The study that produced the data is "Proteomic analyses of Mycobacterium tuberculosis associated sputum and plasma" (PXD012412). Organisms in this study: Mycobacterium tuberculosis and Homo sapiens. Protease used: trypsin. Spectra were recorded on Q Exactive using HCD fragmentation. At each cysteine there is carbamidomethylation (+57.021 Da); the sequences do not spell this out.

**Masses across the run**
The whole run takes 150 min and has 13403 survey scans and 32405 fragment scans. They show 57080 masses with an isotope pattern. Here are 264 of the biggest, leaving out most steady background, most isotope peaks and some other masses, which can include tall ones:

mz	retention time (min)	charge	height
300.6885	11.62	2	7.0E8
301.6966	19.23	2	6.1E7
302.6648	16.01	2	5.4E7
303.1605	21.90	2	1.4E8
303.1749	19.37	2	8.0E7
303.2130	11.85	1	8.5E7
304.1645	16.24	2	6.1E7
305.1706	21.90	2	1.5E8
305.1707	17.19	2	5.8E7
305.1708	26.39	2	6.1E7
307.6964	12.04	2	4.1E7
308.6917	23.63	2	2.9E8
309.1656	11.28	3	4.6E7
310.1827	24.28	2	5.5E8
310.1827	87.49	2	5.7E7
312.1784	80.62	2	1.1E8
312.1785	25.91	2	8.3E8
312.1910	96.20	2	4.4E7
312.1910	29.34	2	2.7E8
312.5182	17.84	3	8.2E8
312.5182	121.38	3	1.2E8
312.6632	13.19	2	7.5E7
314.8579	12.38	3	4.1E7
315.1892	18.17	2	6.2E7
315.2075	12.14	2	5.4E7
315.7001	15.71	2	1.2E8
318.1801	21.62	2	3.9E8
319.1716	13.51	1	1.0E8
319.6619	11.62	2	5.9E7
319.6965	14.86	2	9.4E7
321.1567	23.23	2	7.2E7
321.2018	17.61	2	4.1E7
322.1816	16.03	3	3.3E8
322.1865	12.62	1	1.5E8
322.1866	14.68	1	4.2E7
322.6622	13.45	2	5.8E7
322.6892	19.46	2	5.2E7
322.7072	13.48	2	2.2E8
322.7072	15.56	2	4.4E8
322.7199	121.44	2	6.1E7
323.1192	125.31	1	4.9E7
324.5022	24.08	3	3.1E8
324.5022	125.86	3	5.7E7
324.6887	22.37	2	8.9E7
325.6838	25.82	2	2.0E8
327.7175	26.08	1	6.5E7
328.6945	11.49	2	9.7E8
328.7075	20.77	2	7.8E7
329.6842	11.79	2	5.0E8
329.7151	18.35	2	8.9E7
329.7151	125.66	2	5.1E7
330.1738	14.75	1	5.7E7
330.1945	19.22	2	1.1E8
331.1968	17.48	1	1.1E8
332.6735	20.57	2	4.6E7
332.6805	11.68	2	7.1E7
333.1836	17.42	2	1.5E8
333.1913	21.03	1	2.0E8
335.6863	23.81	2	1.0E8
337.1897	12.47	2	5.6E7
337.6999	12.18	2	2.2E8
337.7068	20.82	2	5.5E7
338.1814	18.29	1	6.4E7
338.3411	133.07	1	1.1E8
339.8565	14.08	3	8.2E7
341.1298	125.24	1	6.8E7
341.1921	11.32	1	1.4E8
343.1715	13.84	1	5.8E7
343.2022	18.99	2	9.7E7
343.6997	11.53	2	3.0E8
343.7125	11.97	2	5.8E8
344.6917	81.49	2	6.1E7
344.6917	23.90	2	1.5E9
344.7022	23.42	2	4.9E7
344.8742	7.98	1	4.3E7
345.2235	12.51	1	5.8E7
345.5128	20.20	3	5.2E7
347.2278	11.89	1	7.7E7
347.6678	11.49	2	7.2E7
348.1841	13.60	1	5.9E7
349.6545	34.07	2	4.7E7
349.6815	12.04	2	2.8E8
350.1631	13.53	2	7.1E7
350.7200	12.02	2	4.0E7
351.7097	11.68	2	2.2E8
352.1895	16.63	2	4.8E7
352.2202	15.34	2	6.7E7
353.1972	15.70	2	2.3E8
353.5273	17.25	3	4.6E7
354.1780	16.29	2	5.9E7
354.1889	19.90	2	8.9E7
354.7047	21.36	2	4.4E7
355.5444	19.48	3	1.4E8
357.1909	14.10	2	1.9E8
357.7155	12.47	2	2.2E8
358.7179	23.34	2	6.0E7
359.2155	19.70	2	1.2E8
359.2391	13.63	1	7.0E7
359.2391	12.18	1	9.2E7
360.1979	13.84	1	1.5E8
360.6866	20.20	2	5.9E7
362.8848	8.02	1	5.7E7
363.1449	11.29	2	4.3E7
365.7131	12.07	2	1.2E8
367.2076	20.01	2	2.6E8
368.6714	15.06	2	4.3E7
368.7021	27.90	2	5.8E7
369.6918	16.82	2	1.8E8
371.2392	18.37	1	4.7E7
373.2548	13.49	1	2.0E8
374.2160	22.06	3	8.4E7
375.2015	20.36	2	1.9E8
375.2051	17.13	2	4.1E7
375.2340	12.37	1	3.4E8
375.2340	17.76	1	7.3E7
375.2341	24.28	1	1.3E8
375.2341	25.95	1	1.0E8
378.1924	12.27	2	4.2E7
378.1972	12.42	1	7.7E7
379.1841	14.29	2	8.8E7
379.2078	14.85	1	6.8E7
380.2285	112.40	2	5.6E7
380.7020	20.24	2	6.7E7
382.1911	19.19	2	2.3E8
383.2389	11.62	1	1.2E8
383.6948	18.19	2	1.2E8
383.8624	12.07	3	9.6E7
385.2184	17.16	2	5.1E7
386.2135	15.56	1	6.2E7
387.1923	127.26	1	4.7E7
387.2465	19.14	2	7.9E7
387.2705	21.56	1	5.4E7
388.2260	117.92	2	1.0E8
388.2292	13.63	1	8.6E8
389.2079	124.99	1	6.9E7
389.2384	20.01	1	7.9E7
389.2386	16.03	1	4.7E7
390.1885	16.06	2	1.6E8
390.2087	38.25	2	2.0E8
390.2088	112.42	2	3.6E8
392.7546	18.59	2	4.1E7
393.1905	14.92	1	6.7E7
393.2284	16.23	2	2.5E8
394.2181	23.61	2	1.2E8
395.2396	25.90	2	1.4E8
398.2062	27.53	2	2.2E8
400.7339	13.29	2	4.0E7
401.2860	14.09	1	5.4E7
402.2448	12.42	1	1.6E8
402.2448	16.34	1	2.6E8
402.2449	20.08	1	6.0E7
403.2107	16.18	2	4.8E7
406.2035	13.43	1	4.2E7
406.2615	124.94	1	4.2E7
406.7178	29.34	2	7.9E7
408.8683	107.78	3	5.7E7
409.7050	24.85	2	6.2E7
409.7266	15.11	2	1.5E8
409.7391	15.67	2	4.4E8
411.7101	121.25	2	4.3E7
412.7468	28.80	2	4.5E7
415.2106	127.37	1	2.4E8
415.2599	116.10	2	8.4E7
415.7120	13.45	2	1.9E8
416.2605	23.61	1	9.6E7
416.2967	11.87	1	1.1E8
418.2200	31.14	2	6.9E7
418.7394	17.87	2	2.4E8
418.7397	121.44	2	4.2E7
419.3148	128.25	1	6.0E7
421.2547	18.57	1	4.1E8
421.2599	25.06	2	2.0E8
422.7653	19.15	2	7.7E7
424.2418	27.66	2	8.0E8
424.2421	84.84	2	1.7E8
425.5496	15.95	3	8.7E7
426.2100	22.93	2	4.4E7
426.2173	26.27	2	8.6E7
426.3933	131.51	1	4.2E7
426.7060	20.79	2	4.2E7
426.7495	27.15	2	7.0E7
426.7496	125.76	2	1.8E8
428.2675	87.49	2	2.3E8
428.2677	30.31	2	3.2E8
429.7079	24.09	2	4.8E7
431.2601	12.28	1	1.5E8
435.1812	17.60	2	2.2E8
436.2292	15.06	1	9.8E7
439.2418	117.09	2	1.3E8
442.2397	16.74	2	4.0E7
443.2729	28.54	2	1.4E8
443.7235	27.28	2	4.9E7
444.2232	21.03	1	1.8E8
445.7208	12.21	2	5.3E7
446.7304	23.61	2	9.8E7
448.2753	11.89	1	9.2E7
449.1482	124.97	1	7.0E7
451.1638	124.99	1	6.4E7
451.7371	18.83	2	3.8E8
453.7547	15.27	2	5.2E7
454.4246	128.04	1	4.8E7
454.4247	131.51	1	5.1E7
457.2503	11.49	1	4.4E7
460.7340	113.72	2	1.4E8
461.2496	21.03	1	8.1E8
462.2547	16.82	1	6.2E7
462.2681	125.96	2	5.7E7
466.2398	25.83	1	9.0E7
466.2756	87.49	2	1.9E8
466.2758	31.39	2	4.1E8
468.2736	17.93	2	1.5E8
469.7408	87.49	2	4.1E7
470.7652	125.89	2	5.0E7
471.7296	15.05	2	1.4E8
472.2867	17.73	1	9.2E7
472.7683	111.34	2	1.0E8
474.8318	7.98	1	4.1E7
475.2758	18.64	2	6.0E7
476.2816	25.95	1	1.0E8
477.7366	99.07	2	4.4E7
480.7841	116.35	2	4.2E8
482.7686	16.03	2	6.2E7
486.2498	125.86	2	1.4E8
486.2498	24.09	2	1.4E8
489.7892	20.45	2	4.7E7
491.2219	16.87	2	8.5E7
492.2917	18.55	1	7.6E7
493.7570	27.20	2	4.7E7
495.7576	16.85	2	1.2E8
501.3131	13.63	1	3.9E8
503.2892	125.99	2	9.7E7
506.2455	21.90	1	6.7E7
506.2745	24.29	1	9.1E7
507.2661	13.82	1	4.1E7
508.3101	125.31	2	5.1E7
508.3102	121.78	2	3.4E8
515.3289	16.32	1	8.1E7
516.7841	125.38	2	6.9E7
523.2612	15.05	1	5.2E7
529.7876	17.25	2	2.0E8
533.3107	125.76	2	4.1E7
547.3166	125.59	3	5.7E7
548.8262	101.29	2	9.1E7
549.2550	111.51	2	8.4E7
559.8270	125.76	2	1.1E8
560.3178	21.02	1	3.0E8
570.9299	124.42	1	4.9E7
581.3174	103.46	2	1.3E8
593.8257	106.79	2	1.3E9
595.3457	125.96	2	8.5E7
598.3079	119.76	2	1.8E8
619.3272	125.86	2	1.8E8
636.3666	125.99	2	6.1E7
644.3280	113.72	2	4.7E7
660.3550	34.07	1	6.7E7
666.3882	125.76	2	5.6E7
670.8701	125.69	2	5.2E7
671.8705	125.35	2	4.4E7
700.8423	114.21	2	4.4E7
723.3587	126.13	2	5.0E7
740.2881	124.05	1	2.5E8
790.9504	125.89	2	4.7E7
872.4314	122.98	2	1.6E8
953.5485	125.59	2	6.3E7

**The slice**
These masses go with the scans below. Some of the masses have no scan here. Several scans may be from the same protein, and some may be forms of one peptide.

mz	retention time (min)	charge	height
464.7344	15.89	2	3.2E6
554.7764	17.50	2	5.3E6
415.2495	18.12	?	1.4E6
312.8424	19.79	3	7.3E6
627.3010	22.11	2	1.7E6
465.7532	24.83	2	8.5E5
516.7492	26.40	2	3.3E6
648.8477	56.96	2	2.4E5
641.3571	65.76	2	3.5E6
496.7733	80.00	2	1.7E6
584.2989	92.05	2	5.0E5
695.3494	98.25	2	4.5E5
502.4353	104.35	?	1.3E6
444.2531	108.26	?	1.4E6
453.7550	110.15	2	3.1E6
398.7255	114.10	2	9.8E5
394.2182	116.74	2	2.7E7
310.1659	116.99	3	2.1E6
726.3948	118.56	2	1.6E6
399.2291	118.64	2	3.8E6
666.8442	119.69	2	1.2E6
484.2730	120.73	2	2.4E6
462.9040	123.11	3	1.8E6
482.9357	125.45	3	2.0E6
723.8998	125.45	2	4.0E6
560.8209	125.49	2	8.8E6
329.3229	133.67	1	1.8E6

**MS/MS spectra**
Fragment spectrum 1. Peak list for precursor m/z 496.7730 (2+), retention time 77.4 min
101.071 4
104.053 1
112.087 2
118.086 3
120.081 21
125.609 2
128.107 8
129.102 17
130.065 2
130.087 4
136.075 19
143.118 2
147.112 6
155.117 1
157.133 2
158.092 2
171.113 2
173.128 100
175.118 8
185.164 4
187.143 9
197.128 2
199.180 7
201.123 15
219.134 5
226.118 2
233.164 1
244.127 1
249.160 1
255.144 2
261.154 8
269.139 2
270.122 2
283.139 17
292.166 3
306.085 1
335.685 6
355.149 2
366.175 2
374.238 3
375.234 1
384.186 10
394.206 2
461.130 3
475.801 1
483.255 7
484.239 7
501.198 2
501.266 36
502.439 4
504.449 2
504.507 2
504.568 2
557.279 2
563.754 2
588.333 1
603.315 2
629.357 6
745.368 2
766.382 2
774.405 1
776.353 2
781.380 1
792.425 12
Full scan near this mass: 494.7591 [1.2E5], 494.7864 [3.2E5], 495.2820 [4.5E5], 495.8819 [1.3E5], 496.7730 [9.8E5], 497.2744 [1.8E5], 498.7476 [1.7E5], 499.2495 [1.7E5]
Ions assigned: 118.086 [y1 +V], 219.134 [y2 +T], 501.266 [y5 +PGQ], 629.357 [y6 +K], 792.425 [y7 +Y], 201.123 [b2 +SI], 774.405 [b7], 483.255 [y5-18], 484.239 [y5-17], 173.128 [a2], 283.139 [internal PGQ], 292.166 [internal YK], 384.186 [internal PGQT], 101.071 [imm(Q)], 136.075 [imm(Y)]
Peptide: SIYKPGQTV (prob. 98%)

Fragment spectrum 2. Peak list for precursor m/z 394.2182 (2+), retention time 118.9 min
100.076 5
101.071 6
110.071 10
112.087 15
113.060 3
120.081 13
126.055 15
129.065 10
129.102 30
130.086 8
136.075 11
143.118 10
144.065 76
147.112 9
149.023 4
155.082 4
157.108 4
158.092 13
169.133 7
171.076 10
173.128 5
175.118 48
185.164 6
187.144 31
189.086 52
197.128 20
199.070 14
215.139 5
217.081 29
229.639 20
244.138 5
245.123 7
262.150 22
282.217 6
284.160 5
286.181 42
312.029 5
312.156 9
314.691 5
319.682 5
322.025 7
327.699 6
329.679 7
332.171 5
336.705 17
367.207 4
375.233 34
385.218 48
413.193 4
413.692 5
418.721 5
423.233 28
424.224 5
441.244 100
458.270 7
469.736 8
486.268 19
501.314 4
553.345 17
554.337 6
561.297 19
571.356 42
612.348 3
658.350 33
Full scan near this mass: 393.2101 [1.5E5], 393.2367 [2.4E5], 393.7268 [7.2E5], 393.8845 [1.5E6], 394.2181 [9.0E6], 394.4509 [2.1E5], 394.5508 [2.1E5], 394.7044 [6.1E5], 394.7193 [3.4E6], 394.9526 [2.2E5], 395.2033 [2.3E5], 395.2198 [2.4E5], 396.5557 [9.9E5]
Ions assigned: none made
Peptide: unassigned

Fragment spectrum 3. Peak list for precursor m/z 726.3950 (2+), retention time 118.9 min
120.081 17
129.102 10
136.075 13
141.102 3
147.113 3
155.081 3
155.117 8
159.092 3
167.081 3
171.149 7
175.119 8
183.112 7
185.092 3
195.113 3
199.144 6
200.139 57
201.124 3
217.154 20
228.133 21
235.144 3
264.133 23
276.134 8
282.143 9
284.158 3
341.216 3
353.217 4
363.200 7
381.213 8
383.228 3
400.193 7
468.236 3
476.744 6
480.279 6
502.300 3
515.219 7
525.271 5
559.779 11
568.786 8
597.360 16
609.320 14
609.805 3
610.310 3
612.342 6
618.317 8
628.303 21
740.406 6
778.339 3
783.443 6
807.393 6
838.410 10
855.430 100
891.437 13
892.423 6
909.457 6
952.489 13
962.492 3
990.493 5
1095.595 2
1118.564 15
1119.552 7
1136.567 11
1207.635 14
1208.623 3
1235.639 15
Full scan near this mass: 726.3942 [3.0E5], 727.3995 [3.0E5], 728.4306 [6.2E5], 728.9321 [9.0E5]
Ions assigned: 217.154 [y2 +VV], 597.360 [y6], 228.133 [b2 +NI], 341.216 [b3 +L], 612.342 [b5 +DR], 740.406 [b6 +Q], 855.430 [b7 +D], 952.489 [b8 +P], 476.744 [b8(2+)], 525.271 [b9(2+) +P], 1136.567 [b10 +S], 568.786 [b10(2+)], 1235.639 [b11 +V], 618.317 [b11(2+)], 199.144 [y2-18], 1207.635 [y11-17], 838.410 [b7-17], 468.236 [b8-17(2+)], 1118.564 [b10-18], 1119.552 [b10-17], 559.779 [b10-18(2+)], 609.320 [b11-18(2+)], 609.805 [b11-17(2+)], 200.139 [a2], 167.081 [internal PS-18], 185.092 [internal PS], 195.113 [internal PP], 264.133 [internal PPS-18], 282.143 [internal PPS], 284.158 [internal PSV], 381.213 [internal PPSV], 383.228 [internal PSVV], 400.193 [internal DRQ], 480.279 [internal PPSVV], 515.219 [internal DRQD], 610.310 [b11-17(2+) isotope]
Peptide: NILDRQDPPSVVV (prob. 99%)

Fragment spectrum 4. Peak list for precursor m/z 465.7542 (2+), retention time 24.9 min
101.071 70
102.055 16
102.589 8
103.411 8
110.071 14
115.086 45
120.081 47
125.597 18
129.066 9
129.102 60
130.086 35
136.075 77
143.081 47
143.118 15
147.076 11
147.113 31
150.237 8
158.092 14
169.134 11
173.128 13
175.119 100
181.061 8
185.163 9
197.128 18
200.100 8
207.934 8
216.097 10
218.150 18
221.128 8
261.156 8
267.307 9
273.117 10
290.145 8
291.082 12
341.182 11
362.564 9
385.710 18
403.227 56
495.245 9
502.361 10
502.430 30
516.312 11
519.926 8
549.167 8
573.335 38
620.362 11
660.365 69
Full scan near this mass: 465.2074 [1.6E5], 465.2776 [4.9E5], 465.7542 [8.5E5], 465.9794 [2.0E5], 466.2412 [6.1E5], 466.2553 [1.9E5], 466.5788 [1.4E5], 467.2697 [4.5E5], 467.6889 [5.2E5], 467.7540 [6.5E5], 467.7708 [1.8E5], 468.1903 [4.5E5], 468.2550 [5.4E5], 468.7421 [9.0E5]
Ions assigned: 175.119 [y1 +R], 290.145 [y2 +D], 403.227 [y3 +L], 516.312 [y4 +I], 573.335 [y5 +G], 660.365 [y6 +S], 143.081 [b2 +AA], 158.092 [y1-17], 273.117 [y2-17], 385.710 [y7-18(2+)], 115.086 [a2], 101.071 [imm(Q)]
Peptide: AAQSGILDR (prob. 99%)

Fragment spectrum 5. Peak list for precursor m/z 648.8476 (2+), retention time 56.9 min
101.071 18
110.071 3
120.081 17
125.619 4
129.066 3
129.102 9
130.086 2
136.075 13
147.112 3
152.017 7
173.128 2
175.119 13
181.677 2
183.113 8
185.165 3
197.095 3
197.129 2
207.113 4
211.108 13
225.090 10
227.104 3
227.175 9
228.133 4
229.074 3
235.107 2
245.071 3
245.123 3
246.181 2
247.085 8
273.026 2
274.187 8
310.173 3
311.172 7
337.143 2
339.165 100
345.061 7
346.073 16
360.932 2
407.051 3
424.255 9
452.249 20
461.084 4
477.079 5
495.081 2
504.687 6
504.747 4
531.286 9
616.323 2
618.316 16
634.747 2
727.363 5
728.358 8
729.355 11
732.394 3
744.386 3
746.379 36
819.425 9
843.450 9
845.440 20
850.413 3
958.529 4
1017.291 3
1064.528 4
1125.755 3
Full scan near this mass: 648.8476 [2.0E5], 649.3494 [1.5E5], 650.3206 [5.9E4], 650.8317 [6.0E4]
Ions assigned: 175.119 [y1 +R], 274.187 [y2 +V], 531.286 [y5 +GAE], 618.316 [y6 +S], 746.379 [y7 +Q], 845.440 [y8 +V], 958.529 [y9 +L], 211.108 [b2 +(-17.03)-QV], 339.165 [b3 +Q], 452.249 [b4 +L], 729.355 [y7-17], 183.113 [a2], 311.172 [a3], 424.255 [a4], 129.066 [internal GA], 228.133 [internal VQ], 101.071 [imm(Q)]
Peptide: (-17.03)-QVQLVQSGAEVR (prob. 99%)

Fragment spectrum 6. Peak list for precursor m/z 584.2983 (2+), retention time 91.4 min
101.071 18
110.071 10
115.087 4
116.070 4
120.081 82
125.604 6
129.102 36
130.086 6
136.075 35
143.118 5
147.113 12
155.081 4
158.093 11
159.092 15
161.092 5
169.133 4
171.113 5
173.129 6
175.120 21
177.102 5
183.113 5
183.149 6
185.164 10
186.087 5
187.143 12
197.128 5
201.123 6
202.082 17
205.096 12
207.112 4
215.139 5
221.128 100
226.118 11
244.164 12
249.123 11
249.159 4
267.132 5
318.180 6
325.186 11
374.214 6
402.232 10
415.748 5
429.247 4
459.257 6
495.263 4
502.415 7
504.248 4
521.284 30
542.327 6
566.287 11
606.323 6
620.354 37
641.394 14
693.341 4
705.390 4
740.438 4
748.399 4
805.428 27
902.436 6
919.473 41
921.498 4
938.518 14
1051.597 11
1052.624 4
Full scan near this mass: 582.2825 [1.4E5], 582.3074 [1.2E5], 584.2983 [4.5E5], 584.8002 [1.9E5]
Ions assigned: 175.120 [y1 +R], 374.214 [y3 +QA], 521.284 [y4 +F], 620.354 [y5 +V], 748.399 [y6 +Q], 805.428 [y7 +G], 919.473 [y8 +N], 249.123 [b2 +TF], 158.093 [y1-17], 504.248 [y4-17], 902.436 [y8-17], 221.128 [a2], 186.087 [internal GQ], 101.071 [imm(Q)], 120.081 [imm(F)]
Peptide: TFNGQVFQAR (prob. 99%)

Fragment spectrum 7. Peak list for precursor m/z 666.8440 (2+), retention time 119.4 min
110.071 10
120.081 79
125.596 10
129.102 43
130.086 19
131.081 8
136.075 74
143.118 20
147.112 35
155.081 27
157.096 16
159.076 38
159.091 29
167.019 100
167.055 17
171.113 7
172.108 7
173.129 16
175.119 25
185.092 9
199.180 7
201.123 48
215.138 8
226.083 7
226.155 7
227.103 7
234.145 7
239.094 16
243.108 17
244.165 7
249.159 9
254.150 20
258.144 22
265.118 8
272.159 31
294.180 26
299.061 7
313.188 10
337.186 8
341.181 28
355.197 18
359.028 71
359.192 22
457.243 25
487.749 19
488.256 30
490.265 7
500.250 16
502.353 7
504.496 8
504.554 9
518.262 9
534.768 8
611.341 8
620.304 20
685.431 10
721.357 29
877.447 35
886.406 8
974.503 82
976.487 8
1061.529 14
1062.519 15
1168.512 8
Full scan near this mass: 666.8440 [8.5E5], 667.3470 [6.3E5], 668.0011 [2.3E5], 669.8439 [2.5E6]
Ions assigned: 147.112 [y1 +K], 294.180 [y2 +F], 457.243 [y3 +Y], 620.304 [y4 +Y], 721.357 [y5 +T], 877.447 [y7 +GV], 974.503 [y8 +P], 487.749 [y8(2+)], 1061.529 [y9 +S], 159.076 [b2 +TG], 272.159 [b3 +L], 359.192 [b4 +S], 129.102 [y1-18], 130.086 [y1-17], 254.150 [b3-18], 341.181 [b4-18], 131.081 [a2], 244.165 [a3], 143.118 [internal GL-28], 155.081 [internal PG], 157.096 [internal GV], 171.113 [internal GL], 173.129 [internal LS-28], 185.092 [internal SP], 201.123 [internal LS], 258.144 [internal GLS], 265.118 [internal TY], 355.197 [internal GLSP], 518.262 [internal PGVTY], 120.081 [imm(F)], 136.075 [imm(Y)]
Peptide: TGLSPGVTYYFK (prob. 99%)

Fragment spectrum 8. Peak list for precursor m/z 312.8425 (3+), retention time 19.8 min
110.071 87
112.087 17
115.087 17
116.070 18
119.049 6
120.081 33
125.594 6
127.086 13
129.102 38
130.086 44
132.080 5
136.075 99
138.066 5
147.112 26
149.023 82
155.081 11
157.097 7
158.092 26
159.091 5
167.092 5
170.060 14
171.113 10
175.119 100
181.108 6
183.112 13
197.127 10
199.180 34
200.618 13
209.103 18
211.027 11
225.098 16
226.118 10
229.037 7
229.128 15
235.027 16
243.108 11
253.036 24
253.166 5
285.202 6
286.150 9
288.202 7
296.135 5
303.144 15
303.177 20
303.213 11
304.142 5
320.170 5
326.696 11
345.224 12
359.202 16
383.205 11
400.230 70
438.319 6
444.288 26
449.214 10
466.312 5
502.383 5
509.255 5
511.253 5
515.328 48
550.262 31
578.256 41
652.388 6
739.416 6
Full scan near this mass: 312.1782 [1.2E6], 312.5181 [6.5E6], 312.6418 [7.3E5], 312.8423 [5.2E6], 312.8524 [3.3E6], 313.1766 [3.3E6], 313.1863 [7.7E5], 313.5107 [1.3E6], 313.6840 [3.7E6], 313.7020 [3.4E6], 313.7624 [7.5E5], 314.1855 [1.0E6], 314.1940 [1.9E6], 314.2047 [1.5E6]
Ions assigned: 175.119 [y1 +R], 303.177 [y2 +Q], 285.202 [b2 +RK], 400.230 [b3 +D], 200.618 [b3(2+)], 158.092 [y1-17], 286.150 [y2-17], 383.205 [b3-17], 110.071 [imm(H)], 112.087 [imm(R-17)]
Peptide: RKDHPQR (prob. 30%); else RKDHQPR (prob. 25%)
The peaks leave doubt about the order of one residue pair.
Probable second peptide in the scan: VPSHAVVAR/3 at m/z 312.52, with 197.127 [b2], 345.224 [y3], 444.288 [y4], 515.328 [y5], 652.388 [y6], 739.416 [y7]

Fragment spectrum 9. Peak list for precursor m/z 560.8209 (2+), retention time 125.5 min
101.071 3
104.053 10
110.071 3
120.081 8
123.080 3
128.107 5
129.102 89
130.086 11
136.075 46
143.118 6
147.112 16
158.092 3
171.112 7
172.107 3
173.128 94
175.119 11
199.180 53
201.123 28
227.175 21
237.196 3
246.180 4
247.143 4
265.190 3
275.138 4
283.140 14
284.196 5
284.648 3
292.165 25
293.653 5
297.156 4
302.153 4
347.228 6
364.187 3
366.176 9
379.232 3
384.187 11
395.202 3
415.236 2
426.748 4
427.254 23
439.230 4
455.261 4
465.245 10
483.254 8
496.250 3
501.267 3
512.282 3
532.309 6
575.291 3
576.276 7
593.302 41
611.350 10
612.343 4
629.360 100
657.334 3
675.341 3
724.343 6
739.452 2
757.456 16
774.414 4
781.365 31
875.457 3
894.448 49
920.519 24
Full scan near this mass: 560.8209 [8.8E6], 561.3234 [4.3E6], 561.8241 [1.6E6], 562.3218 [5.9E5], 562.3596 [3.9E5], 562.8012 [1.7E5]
Against scan 1, the neutral mass is about 128.10 Da heavier. Recurring here: scan 1's b2 and b7. Moved by the same mass: that scan's y1 to 246.180 (y2 here), y2 to 347.228 (y3 here), y5 to 629.360 (y6 here), y6 to 757.456 (y7 here), y7 to 920.519 (y8 here).
Ions assigned: 147.112 [y1 +K], 246.180 [y2 +V], 347.228 [y3 +T], 532.309 [y5 +GQ], 629.360 [y6 +P], 757.456 [y7 +K], 379.232 [y7(2+)], 920.519 [y8 +Y], 201.123 [b2 +SI], 364.187 [b3 +Y], 774.414 [b7], 875.457 [b8 +T], 129.102 [y1-18], 130.086 [y1-17], 611.350 [y6-18], 739.452 [y7-18], 173.128 [a2], 283.140 [internal PGQ], 292.165 [internal YK], 384.187 [internal PGQT], 483.254 [internal PGQTV], 101.071 [imm(Q)], 136.075 [imm(Y)]
Peptide: SIYKPGQTVK (prob. 99%)

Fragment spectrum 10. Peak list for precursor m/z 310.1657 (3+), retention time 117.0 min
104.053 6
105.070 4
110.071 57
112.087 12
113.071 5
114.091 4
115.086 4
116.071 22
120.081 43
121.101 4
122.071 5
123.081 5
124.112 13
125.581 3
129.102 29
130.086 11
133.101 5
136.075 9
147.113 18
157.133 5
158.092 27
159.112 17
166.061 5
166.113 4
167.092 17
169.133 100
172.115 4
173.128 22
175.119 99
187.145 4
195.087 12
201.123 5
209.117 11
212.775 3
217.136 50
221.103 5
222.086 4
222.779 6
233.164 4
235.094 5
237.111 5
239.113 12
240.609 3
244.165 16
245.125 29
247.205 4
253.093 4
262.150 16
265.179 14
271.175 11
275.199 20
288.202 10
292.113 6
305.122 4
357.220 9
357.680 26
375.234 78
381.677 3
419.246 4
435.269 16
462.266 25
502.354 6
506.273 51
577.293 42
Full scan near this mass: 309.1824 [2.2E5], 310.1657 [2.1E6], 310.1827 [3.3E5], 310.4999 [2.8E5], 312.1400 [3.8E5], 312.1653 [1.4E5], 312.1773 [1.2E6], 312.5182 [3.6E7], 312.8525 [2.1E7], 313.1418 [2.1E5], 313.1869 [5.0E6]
Ions assigned: 175.119 [y1 +R], 288.202 [y2 +I], 375.234 [y3 +S], 462.266 [y4 +S], 577.293 [y5 +D], 357.680 [y6(2+) +H], 158.092 [y1-17], 271.175 [y2-17], 357.220 [y3-18], 187.145 [a2], 110.071 [imm(H)], 112.087 [imm(R-17)]
Peptide: LTHDSSIR (prob. 99%)

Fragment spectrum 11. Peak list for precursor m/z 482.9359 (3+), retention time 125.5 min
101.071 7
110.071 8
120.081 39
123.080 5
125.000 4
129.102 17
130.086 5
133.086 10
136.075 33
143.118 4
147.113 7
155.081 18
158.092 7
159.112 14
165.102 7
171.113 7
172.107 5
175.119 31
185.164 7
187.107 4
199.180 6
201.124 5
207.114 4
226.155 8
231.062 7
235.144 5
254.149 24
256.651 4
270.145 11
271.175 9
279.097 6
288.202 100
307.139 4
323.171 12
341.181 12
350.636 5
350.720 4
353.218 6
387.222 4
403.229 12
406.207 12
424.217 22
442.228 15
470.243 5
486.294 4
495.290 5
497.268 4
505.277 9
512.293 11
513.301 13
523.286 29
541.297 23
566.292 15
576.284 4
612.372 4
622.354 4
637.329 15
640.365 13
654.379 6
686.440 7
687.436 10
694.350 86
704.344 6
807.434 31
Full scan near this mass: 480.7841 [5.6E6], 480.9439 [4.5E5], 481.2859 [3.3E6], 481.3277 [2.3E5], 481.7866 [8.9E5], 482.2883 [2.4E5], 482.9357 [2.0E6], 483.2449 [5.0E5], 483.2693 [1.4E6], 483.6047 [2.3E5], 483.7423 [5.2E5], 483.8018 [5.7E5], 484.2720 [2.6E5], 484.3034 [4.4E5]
Ions assigned: 175.119 [y1 +R], 288.202 [y2 +L], 403.229 [y3 +D], 566.292 [y4 +Y], 637.329 [y5 +A], 694.350 [y6 +G], 807.434 [y7 +L], 155.081 [b2 +PG], 254.149 [b3 +V], 341.181 [b4 +S], 442.228 [b5 +T], 541.297 [b6 +V], 640.365 [b7 +V], 158.092 [y1-17], 271.175 [y2-17], 323.171 [b4-18], 424.217 [b5-18], 523.286 [b6-18], 622.354 [b7-18], 226.155 [a3], 513.301 [a6], 612.372 [a7], 143.118 [internal LG-28], 159.112 [internal VS-28], 171.113 [internal LG], 187.107 [internal VS], 201.124 [internal TV], 279.097 [internal YD], 387.222 [internal VSTV], 136.075 [imm(Y)]
Peptide: PGVSTVVLGAYDLR (prob. 99%)

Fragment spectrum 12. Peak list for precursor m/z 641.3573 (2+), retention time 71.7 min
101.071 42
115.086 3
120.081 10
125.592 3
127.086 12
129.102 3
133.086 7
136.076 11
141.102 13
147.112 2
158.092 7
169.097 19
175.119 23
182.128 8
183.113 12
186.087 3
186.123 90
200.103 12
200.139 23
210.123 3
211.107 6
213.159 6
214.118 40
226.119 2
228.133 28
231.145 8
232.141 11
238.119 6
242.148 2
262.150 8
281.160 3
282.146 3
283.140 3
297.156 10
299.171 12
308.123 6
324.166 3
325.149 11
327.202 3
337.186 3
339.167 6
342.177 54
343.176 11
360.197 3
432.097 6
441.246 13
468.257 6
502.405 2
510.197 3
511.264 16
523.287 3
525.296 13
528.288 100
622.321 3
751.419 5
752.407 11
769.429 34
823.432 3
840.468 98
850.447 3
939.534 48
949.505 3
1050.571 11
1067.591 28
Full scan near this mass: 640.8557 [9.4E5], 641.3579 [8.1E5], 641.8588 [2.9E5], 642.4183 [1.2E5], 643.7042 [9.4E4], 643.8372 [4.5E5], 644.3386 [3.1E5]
Ions assigned: 175.119 [y1 +R], 262.150 [y2 +S], 840.468 [y8], 299.171 [b3 +VAQ], 441.246 [b5 +AA], 158.092 [y1-17], 281.160 [b3-18], 282.146 [b3-17], 342.177 [internal AQAA], 101.071 [imm(Q)]
Peptide: VAQAASGIIAHSR at M+1 (prob. 30%)

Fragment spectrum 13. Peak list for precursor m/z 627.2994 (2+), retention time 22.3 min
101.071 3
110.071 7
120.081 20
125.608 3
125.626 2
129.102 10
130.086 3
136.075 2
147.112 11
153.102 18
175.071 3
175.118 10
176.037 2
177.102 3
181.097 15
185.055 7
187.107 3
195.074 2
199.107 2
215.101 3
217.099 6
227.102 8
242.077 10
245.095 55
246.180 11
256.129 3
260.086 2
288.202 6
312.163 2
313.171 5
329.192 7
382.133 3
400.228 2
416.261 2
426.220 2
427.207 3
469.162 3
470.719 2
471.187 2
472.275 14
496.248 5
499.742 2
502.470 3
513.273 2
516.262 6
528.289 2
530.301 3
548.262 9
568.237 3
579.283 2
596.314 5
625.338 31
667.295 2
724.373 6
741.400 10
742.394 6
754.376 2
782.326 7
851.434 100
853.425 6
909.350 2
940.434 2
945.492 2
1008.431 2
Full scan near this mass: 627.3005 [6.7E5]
Ions assigned: 175.118 [y1 +R], 329.192 [y3 +PG], 400.228 [y4 +A], 528.289 [y5 +Q], 625.338 [y6 +P], 313.171 [y6(2+)], 754.376 [y7 +E], 851.434 [y8 +P], 426.220 [y8(2+)], 499.742 [y9(2+) +M(+15.99)], 548.262 [y10(2+) +P], 256.129 [b3 +SAP], 312.163 [y3-17], 516.262 [y10-64(2+)], 471.187 [internal PM(+15.99)PE], 568.237 [internal PM(+15.99)PEP], 101.071 [imm(Q)]
Peptide: SAPM(+15.99)PEPQAPGR (prob. 99%)

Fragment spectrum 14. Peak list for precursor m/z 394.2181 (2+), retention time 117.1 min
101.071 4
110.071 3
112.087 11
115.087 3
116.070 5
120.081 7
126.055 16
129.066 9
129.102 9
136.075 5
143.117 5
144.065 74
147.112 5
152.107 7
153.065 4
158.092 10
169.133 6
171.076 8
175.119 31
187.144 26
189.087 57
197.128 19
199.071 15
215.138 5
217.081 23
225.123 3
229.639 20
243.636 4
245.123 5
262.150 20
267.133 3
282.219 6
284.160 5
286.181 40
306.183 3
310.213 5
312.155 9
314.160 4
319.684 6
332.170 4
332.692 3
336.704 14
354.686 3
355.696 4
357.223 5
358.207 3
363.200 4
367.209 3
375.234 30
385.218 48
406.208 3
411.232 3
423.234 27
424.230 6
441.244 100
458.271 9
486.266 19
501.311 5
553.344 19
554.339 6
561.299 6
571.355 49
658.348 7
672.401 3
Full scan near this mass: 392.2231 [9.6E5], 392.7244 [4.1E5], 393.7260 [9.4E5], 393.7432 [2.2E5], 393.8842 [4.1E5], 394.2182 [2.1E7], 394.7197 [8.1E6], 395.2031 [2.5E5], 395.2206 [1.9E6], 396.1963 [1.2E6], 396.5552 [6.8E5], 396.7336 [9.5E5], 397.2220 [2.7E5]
Ions assigned: none made
Peptide: none found

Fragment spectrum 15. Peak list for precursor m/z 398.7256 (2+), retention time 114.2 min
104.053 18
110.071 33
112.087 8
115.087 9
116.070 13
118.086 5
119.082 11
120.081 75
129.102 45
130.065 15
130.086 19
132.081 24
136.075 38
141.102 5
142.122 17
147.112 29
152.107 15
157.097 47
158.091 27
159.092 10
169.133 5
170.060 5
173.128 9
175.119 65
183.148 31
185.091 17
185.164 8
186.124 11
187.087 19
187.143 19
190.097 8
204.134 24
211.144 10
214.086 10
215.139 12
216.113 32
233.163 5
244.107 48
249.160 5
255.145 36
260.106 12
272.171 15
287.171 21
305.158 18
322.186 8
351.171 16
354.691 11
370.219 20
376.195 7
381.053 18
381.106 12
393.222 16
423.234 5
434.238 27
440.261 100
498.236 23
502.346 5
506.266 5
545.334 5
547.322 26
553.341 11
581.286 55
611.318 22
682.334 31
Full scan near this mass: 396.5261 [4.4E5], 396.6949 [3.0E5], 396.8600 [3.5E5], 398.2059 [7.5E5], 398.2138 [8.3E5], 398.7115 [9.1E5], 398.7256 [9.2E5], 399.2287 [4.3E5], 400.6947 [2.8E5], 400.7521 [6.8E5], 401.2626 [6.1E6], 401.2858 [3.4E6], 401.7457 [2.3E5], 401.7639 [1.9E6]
Ions assigned: 175.119 [y1 +R], 272.171 [y2 +P], 440.261 [y4 +PA], 553.341 [y5 +I], 370.219 [y6(2+) +W], 244.107 [b2 +GW], 158.091 [y1-17], 255.145 [y2-17], 423.234 [y4-17], 216.113 [a2], 112.087 [imm(R-17)], 159.092 [imm(W)]
Peptide: GWIPAPR (prob. 98%)

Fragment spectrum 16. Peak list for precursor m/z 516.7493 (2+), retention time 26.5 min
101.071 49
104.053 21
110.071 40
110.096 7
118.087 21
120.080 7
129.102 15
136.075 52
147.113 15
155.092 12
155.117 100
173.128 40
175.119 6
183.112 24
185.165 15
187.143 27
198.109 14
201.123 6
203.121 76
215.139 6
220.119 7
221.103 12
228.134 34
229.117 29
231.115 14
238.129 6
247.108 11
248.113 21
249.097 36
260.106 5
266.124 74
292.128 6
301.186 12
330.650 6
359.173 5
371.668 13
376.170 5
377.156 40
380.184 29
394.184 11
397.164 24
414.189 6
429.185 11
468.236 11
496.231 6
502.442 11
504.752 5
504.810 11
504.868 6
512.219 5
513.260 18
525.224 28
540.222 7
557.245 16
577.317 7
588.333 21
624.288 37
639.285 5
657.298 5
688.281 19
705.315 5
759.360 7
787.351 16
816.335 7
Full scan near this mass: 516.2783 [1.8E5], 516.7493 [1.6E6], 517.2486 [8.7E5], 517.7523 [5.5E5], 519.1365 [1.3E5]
Ions assigned: 118.087 [y1 +V], 231.115 [b2 +VM], 359.173 [b3 +Q], 496.231 [b4 +H], 624.288 [b5 +Q], 787.351 [b6 +Y], 228.134 [y2-18], 229.117 [y2-17], 657.298 [y5-17], 203.121 [a2], 468.236 [a4], 759.360 [a6], 394.184 [internal QHQ], 397.164 [internal MQH], 429.185 [internal HQY], 525.224 [internal MQHQ], 557.245 [internal QHQY], 101.071 [imm(Q)], 104.053 [imm(M)], 110.071 [imm(H)], 136.075 [imm(Y)]
Peptide: VMQHQYQV (prob. 85%)

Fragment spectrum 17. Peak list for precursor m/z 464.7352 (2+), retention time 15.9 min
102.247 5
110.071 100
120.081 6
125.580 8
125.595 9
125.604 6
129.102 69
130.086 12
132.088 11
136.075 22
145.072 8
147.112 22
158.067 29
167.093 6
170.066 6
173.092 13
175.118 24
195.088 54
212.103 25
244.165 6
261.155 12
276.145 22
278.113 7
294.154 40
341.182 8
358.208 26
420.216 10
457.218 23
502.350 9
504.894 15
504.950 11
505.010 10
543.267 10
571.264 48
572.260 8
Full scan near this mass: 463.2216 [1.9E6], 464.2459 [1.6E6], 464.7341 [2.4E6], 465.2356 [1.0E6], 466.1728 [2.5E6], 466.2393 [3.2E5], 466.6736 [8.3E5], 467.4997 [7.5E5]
Ions assigned: 147.112 [y1 +K], 261.155 [y2 +N], 358.208 [y3 +P], 195.088 [b2 +HG], 294.154 [b3 +V], 457.218 [b4 +Y], 571.264 [b5 +N], 129.102 [y1-18], 130.086 [y1-17], 341.182 [y3-17], 276.145 [b3-18], 167.093 [a2], 543.267 [a5], 212.103 [internal NP], 278.113 [internal YN], 110.071 [imm(H)], 136.075 [imm(Y)]
Peptide: HGVYNPNK (prob. 99%)

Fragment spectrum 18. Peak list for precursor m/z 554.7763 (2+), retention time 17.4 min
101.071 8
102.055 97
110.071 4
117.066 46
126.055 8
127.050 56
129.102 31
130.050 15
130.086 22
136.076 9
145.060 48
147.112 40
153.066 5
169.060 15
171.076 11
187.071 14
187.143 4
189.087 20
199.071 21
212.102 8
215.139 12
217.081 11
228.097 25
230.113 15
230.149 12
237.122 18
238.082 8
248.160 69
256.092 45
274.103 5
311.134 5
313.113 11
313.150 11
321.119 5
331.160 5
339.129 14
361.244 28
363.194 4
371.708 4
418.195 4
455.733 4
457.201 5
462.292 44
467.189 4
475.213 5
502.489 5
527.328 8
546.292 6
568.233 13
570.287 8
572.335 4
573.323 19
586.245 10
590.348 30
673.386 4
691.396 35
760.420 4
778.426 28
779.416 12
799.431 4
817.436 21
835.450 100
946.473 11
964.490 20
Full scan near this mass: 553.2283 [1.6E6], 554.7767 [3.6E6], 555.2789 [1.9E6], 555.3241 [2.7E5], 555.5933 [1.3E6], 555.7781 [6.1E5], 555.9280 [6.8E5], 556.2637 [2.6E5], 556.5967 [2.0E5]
Ions assigned: 147.112 [y1 +K], 248.160 [y2 +T], 361.244 [y3 +L], 462.292 [y4 +T], 590.348 [y5 +Q], 691.396 [y6 +T], 778.426 [y7 +S], 835.450 [y8 +G], 964.490 [y9 +E], 145.060 [b2 +GS], 274.103 [b3 +E], 129.102 [y1-18], 130.086 [y1-17], 230.149 [y2-18], 572.335 [y5-18], 573.323 [y5-17], 673.386 [y6-18], 760.420 [y7-18], 817.436 [y8-18], 946.473 [y9-18], 127.050 [b2-18], 256.092 [b3-18], 313.113 [b4-18], 117.066 [a2], 169.060 [internal EG-18], 171.076 [internal ST-18], 187.071 [internal EG], 187.143 [internal TL-28], 189.087 [internal ST], 199.071 [internal SE-18], 212.102 [internal TQ-18], 215.139 [internal TL], 217.081 [internal SE], 230.113 [internal TQ], 313.150 [internal TQT-18], 331.160 [internal TQT], 418.195 [internal STQT], 101.071 [imm(Q)], 102.055 [imm(E)]
Peptide: GSEGSTQTLTK (prob. 99%)

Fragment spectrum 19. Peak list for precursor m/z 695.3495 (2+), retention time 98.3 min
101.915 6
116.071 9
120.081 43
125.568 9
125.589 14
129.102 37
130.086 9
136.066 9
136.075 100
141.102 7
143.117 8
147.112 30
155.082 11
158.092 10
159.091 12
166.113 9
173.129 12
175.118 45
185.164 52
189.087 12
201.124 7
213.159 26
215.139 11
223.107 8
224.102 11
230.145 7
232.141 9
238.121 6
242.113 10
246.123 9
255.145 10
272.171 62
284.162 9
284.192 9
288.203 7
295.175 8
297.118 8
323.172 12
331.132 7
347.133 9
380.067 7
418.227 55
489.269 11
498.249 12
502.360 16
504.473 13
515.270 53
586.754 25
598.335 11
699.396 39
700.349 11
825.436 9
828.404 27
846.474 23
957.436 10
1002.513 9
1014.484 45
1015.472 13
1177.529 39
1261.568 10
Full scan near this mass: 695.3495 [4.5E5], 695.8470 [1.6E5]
Ions assigned: 175.118 [y1 +R], 232.141 [y2 +G], 418.227 [y3 +W], 515.270 [y4 +P], 700.349 [y6 +GQ], 828.404 [y7 +Q], 957.436 [y8 +E], 1014.484 [y9 +G], 1177.529 [y10 +Y], 213.159 [b2 +VL], 158.092 [y1-17], 498.249 [y4-17], 185.164 [a2], 136.075 [imm(Y)], 159.091 [imm(W)]
Peptide: VLYGEQGQPWGR (prob. 99%)

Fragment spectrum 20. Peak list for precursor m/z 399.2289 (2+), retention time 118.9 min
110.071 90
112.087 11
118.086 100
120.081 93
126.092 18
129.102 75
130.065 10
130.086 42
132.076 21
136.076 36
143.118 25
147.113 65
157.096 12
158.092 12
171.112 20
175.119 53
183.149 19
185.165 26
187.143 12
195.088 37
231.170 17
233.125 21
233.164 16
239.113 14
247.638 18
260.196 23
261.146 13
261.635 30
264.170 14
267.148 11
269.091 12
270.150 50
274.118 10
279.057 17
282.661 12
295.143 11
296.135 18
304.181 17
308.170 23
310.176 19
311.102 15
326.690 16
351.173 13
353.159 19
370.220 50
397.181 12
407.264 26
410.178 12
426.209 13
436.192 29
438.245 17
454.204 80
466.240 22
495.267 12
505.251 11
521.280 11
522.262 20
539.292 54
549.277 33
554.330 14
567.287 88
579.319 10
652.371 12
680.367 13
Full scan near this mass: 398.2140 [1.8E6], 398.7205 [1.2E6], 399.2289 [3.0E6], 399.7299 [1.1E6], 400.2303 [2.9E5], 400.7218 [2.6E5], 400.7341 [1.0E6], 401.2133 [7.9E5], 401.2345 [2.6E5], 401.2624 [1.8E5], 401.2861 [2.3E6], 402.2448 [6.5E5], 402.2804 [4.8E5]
Ions assigned: 118.086 [y1 +V], 231.170 [y2 +L], 397.181 [b4], 454.204 [b5 +G], 567.287 [b6 +L], 680.367 [b7 +L], 436.192 [b5-18], 549.277 [b6-18], 426.209 [a5], 539.292 [a6], 296.135 [internal GTH], 308.170 [internal HGL], 110.071 [imm(H)]
Peptide: TGTHGLLV (prob. 90%)

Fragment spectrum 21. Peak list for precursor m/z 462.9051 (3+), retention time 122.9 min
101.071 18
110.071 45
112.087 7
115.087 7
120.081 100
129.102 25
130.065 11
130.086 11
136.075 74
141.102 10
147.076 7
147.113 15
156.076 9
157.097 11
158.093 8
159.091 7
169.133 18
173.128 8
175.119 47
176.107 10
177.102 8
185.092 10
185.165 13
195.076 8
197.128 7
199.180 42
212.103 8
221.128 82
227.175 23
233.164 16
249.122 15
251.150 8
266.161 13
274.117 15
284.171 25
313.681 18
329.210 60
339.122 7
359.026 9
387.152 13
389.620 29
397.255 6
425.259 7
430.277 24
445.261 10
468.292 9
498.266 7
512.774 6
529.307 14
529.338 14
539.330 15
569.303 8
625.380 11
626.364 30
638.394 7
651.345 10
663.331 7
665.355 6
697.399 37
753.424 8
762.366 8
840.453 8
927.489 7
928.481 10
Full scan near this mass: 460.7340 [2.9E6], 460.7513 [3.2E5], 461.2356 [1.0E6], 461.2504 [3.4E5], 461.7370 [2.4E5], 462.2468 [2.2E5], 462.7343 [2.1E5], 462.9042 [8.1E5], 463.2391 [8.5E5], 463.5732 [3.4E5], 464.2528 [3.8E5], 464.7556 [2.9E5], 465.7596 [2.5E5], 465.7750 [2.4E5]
Ions assigned: 147.113 [y1 +K], 284.171 [y2 +H], 397.255 [y3 +L], 468.292 [y4 +A], 539.330 [y5 +A], 638.394 [y6 +V], 753.424 [y7 +D], 840.453 [y8 +S], 927.489 [y9 +S], 512.774 [y10(2+) +P], 249.122 [b2 +TF], 129.102 [y1-18], 130.086 [y1-17], 266.161 [y2-18], 221.128 [a2], 387.152 [internal PSSD], 110.071 [imm(H)], 120.081 [imm(F)]
Peptide: TFNPSSDVAALHK (prob. 99%)

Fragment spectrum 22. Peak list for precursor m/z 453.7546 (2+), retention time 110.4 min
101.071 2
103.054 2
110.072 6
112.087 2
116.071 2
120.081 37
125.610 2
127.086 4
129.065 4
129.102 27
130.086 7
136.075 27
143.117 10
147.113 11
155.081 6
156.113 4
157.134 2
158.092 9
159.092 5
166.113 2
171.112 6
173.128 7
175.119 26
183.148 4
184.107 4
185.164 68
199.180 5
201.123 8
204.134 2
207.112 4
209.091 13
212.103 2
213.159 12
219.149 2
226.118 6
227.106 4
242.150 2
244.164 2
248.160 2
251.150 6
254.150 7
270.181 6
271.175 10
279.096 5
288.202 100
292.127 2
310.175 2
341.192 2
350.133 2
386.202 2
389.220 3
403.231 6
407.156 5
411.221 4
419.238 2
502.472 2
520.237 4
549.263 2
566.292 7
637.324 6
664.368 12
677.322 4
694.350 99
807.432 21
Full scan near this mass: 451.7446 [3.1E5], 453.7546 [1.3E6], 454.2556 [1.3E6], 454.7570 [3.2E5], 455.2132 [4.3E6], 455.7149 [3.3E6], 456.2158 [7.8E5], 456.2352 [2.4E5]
Relative to scan 11, the neutral mass is about 540.29 Da lighter. The peaks in common include scan 11's y1, y2, y3, y4, y5, y6 and y7.
Ions assigned: 175.119 [y1 +R], 288.202 [y2 +L], 403.231 [y3 +D], 566.292 [y4 +Y], 637.324 [y5 +A], 694.350 [y6 +G], 807.432 [y7 +L], 213.159 [b2 +VL], 270.181 [b3 +G], 158.092 [y1-17], 271.175 [y2-17], 386.202 [y3-17], 549.263 [y4-17], 677.322 [y6-17], 185.164 [a2], 101.071 [internal GA-28], 129.065 [internal GA], 143.117 [internal LG-28], 171.112 [internal LG], 242.150 [internal LGA], 279.096 [internal YD], 292.127 [internal GAY], 350.133 [internal AYD], 407.156 [internal GAYD], 112.087 [imm(R-17)], 136.075 [imm(Y)]
Peptide: VLGAYDLR (prob. 99%)

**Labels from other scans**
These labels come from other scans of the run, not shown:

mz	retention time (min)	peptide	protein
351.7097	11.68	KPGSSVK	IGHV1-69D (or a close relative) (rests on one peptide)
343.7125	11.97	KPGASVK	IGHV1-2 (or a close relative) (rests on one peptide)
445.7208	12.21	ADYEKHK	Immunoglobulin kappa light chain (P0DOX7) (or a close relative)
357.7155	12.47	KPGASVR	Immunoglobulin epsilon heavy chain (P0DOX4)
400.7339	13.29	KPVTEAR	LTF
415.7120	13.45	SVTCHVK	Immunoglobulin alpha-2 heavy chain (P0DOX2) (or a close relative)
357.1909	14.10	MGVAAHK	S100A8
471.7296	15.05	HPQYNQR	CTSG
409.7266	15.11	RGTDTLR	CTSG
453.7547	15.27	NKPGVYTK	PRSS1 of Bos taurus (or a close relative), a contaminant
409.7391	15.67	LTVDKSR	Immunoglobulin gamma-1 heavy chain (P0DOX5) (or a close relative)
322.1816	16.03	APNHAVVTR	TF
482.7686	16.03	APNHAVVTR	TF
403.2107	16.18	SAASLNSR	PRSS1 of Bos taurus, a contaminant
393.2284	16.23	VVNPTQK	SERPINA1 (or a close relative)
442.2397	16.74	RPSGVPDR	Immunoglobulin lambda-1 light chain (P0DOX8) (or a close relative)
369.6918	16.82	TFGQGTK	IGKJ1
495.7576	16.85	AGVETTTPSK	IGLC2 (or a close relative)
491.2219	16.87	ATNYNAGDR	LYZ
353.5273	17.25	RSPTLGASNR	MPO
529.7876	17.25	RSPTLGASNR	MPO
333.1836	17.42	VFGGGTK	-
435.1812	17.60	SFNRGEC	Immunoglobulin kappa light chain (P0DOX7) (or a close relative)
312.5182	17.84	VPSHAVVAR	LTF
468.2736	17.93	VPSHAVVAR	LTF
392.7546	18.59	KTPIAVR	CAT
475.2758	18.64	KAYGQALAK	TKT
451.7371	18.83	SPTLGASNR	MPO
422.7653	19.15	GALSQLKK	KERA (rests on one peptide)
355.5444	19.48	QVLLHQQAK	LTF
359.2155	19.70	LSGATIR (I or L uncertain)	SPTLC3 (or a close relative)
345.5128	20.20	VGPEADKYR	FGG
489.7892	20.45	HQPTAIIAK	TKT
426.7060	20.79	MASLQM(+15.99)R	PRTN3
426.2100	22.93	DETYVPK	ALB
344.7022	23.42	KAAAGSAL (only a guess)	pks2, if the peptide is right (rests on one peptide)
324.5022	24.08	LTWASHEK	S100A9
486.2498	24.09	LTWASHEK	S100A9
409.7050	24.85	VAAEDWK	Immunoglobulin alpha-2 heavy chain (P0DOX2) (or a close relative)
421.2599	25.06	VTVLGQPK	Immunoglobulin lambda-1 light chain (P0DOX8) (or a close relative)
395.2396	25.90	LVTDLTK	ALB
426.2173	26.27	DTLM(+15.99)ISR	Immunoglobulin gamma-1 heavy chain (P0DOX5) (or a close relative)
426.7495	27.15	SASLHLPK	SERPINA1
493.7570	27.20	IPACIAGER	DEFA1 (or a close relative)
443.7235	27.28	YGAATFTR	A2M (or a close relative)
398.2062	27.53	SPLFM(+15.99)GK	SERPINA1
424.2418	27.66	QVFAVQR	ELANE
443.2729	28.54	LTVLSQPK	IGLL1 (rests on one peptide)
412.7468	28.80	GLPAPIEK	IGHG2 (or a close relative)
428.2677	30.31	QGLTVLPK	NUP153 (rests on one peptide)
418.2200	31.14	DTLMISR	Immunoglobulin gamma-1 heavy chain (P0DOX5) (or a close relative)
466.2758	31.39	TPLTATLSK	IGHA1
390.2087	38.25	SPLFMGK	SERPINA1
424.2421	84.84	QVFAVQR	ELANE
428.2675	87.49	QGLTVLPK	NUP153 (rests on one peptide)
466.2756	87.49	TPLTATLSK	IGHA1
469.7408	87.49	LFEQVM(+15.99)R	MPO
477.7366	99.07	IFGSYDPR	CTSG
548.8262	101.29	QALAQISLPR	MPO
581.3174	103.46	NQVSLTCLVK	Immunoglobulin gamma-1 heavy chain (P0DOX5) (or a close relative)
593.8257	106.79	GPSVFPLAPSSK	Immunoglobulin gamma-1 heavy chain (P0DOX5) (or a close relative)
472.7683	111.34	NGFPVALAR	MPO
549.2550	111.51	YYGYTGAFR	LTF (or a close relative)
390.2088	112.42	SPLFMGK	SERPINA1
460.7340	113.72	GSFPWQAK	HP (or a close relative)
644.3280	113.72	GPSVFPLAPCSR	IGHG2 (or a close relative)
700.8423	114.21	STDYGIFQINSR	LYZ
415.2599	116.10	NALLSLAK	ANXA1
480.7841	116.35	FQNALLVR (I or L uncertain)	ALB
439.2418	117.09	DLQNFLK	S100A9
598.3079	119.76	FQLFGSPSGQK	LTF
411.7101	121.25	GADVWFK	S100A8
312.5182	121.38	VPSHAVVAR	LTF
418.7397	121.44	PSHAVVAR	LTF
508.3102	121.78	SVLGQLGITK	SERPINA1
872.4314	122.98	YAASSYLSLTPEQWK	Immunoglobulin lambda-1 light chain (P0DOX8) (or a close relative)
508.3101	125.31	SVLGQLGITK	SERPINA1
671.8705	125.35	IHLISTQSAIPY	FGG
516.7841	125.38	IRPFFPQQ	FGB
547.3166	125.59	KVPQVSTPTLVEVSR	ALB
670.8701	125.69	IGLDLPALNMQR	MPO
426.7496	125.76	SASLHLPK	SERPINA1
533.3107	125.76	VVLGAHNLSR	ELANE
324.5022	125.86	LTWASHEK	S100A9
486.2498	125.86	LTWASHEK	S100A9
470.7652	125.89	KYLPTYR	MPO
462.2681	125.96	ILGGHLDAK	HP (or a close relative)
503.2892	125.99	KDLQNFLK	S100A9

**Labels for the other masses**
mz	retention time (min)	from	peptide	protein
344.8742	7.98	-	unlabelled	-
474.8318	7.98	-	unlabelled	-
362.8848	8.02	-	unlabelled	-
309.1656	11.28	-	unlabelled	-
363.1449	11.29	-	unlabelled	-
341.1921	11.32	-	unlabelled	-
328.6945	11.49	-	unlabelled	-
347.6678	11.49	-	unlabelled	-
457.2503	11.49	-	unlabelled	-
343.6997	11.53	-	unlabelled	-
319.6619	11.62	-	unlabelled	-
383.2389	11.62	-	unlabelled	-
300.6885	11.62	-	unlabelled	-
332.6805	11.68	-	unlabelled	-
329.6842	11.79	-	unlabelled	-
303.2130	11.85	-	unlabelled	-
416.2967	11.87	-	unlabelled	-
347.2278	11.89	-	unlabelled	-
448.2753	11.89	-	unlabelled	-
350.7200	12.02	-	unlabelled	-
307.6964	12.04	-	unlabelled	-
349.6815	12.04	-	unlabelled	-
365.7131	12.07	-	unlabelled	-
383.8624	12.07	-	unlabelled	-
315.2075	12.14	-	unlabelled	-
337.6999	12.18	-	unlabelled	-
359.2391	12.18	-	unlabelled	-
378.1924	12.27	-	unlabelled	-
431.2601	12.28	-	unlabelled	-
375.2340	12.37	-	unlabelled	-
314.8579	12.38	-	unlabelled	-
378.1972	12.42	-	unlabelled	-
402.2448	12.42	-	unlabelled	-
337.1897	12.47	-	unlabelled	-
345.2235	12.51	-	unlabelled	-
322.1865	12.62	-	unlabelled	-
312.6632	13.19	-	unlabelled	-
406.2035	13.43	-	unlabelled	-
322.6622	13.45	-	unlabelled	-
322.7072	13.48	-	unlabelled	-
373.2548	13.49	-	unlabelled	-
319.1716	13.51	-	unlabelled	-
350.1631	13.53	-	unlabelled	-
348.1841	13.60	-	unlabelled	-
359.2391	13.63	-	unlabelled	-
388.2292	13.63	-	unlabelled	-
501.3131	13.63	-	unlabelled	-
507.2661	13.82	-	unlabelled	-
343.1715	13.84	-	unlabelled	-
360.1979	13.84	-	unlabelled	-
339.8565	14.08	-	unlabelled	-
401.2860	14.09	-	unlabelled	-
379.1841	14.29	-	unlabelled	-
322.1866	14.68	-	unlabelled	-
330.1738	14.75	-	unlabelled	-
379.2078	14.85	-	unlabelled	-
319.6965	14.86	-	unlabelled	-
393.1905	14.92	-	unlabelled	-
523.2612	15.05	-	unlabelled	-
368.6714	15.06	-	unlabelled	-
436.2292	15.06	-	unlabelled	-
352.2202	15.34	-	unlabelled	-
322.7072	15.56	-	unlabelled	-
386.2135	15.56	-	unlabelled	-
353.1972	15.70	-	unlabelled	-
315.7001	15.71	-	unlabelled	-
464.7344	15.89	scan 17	HGVYNPNK	MDH2
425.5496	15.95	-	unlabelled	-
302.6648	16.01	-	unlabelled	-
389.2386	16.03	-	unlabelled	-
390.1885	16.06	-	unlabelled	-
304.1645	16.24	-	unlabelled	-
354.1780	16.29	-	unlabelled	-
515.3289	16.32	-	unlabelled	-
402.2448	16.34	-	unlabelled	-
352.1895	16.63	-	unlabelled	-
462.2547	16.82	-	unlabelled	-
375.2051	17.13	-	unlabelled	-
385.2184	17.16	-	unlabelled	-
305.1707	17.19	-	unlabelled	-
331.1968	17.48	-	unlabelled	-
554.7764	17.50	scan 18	GSEGSTQTLTK	S100P
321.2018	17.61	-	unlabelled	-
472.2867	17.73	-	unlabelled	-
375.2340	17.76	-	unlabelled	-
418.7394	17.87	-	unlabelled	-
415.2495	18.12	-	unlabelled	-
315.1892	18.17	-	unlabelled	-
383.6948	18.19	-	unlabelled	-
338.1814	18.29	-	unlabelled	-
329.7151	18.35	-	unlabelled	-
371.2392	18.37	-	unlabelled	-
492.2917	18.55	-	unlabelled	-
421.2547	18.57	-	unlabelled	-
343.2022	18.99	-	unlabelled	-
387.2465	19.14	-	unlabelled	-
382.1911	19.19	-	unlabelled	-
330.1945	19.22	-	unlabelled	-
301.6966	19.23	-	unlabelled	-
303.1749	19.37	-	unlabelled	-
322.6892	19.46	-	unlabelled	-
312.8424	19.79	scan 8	RKDHPQR (only a guess)	-
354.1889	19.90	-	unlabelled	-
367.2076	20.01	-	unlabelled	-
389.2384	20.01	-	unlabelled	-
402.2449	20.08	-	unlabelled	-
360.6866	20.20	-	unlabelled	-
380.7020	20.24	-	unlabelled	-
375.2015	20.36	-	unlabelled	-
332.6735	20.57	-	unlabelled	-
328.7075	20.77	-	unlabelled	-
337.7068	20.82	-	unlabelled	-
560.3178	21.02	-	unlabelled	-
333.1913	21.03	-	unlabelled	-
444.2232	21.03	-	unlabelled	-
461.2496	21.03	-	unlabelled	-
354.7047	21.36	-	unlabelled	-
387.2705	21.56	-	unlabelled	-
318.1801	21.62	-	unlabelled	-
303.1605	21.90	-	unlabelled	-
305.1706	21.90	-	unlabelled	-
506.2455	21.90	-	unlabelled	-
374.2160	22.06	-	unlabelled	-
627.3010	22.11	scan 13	SAPM(+15.99)PEPQAPGR	IGHM (or a close relative)
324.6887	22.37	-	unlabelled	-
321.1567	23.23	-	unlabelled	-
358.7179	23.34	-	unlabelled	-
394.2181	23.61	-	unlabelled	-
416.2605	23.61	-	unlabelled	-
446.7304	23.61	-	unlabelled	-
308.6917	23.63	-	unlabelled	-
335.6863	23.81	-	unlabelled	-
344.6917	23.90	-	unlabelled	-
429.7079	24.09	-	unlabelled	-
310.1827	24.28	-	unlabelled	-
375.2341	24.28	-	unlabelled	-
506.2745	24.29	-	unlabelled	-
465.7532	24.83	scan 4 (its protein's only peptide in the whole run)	AAQSGILDR	SQOR (rests on one peptide)
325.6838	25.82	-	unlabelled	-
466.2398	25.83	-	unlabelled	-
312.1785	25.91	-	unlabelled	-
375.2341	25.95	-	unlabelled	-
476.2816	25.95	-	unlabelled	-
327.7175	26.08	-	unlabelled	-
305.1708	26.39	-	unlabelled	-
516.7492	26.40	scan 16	VMQHQYQV	ITGAM
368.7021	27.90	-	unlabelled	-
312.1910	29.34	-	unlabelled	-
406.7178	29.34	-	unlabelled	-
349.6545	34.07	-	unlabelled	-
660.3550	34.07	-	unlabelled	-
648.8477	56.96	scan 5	(-17.03)-QVQLVQSGAEVR	Immunoglobulin epsilon heavy chain (P0DOX4)
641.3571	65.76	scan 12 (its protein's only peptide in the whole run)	VAQAASGIIAHSR at M+1 (only a guess)	Uncharacterized protein (A0A655JST9), if the peptide is right (rests on one peptide)
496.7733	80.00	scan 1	SIYKPGQTV	A2M
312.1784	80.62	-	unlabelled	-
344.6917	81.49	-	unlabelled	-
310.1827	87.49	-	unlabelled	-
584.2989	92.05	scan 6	TFNGQVFQAR	MUC5B
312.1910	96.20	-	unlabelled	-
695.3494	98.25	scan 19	VLYGEQGQPWGR	ITGAM
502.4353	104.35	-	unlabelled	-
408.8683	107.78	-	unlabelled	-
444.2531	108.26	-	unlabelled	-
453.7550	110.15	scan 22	VLGAYDLR	AZU1
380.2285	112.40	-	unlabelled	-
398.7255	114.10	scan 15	GWIPAPR	CFH
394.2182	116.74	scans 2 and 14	unlabelled	-
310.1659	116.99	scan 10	LTHDSSIR	FGG
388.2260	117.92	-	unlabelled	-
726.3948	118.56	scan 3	NILDRQDPPSVVV	AZGP1
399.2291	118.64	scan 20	TGTHGLLV	A2M
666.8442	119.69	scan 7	TGLSPGVTYYFK	FN1
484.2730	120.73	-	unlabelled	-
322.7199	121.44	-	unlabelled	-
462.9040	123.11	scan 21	TFNPSSDVAALHK	ANXA1
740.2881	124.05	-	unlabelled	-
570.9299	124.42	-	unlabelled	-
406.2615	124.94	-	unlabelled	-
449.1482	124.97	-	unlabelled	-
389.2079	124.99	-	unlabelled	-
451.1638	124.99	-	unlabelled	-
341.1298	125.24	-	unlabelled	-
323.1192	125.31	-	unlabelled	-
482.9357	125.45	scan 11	PGVSTVVLGAYDLR	AZU1
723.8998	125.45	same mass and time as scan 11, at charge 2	PGVSTVVLGAYDLR	AZU1
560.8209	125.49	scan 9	SIYKPGQTVK	A2M
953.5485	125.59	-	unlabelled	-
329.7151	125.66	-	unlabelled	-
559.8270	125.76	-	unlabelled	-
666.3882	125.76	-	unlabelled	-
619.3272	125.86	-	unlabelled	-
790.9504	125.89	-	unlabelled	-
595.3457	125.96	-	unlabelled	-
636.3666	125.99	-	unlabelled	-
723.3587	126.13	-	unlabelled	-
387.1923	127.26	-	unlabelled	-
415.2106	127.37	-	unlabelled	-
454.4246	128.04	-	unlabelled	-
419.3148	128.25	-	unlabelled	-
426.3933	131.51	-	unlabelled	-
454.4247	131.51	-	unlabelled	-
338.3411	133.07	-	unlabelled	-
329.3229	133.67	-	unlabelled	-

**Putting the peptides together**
- Scans 1, 9 and 20: 3 peptides of Alpha-2-macroglobulin (A2M, P01023). These scans cover residues 136-145 and 508-515 of its 1474 residues.
- Scans 11 and 22: 2 peptides of Azurocidin (AZU1, P20160). These scans cover residues 74-87 of its 251 residues.
- Scans 16 and 19: 2 peptides of Integrin alpha-M (ITGAM, P11215). These scans cover residues 508-519 and 950-957 of its 1152 residues.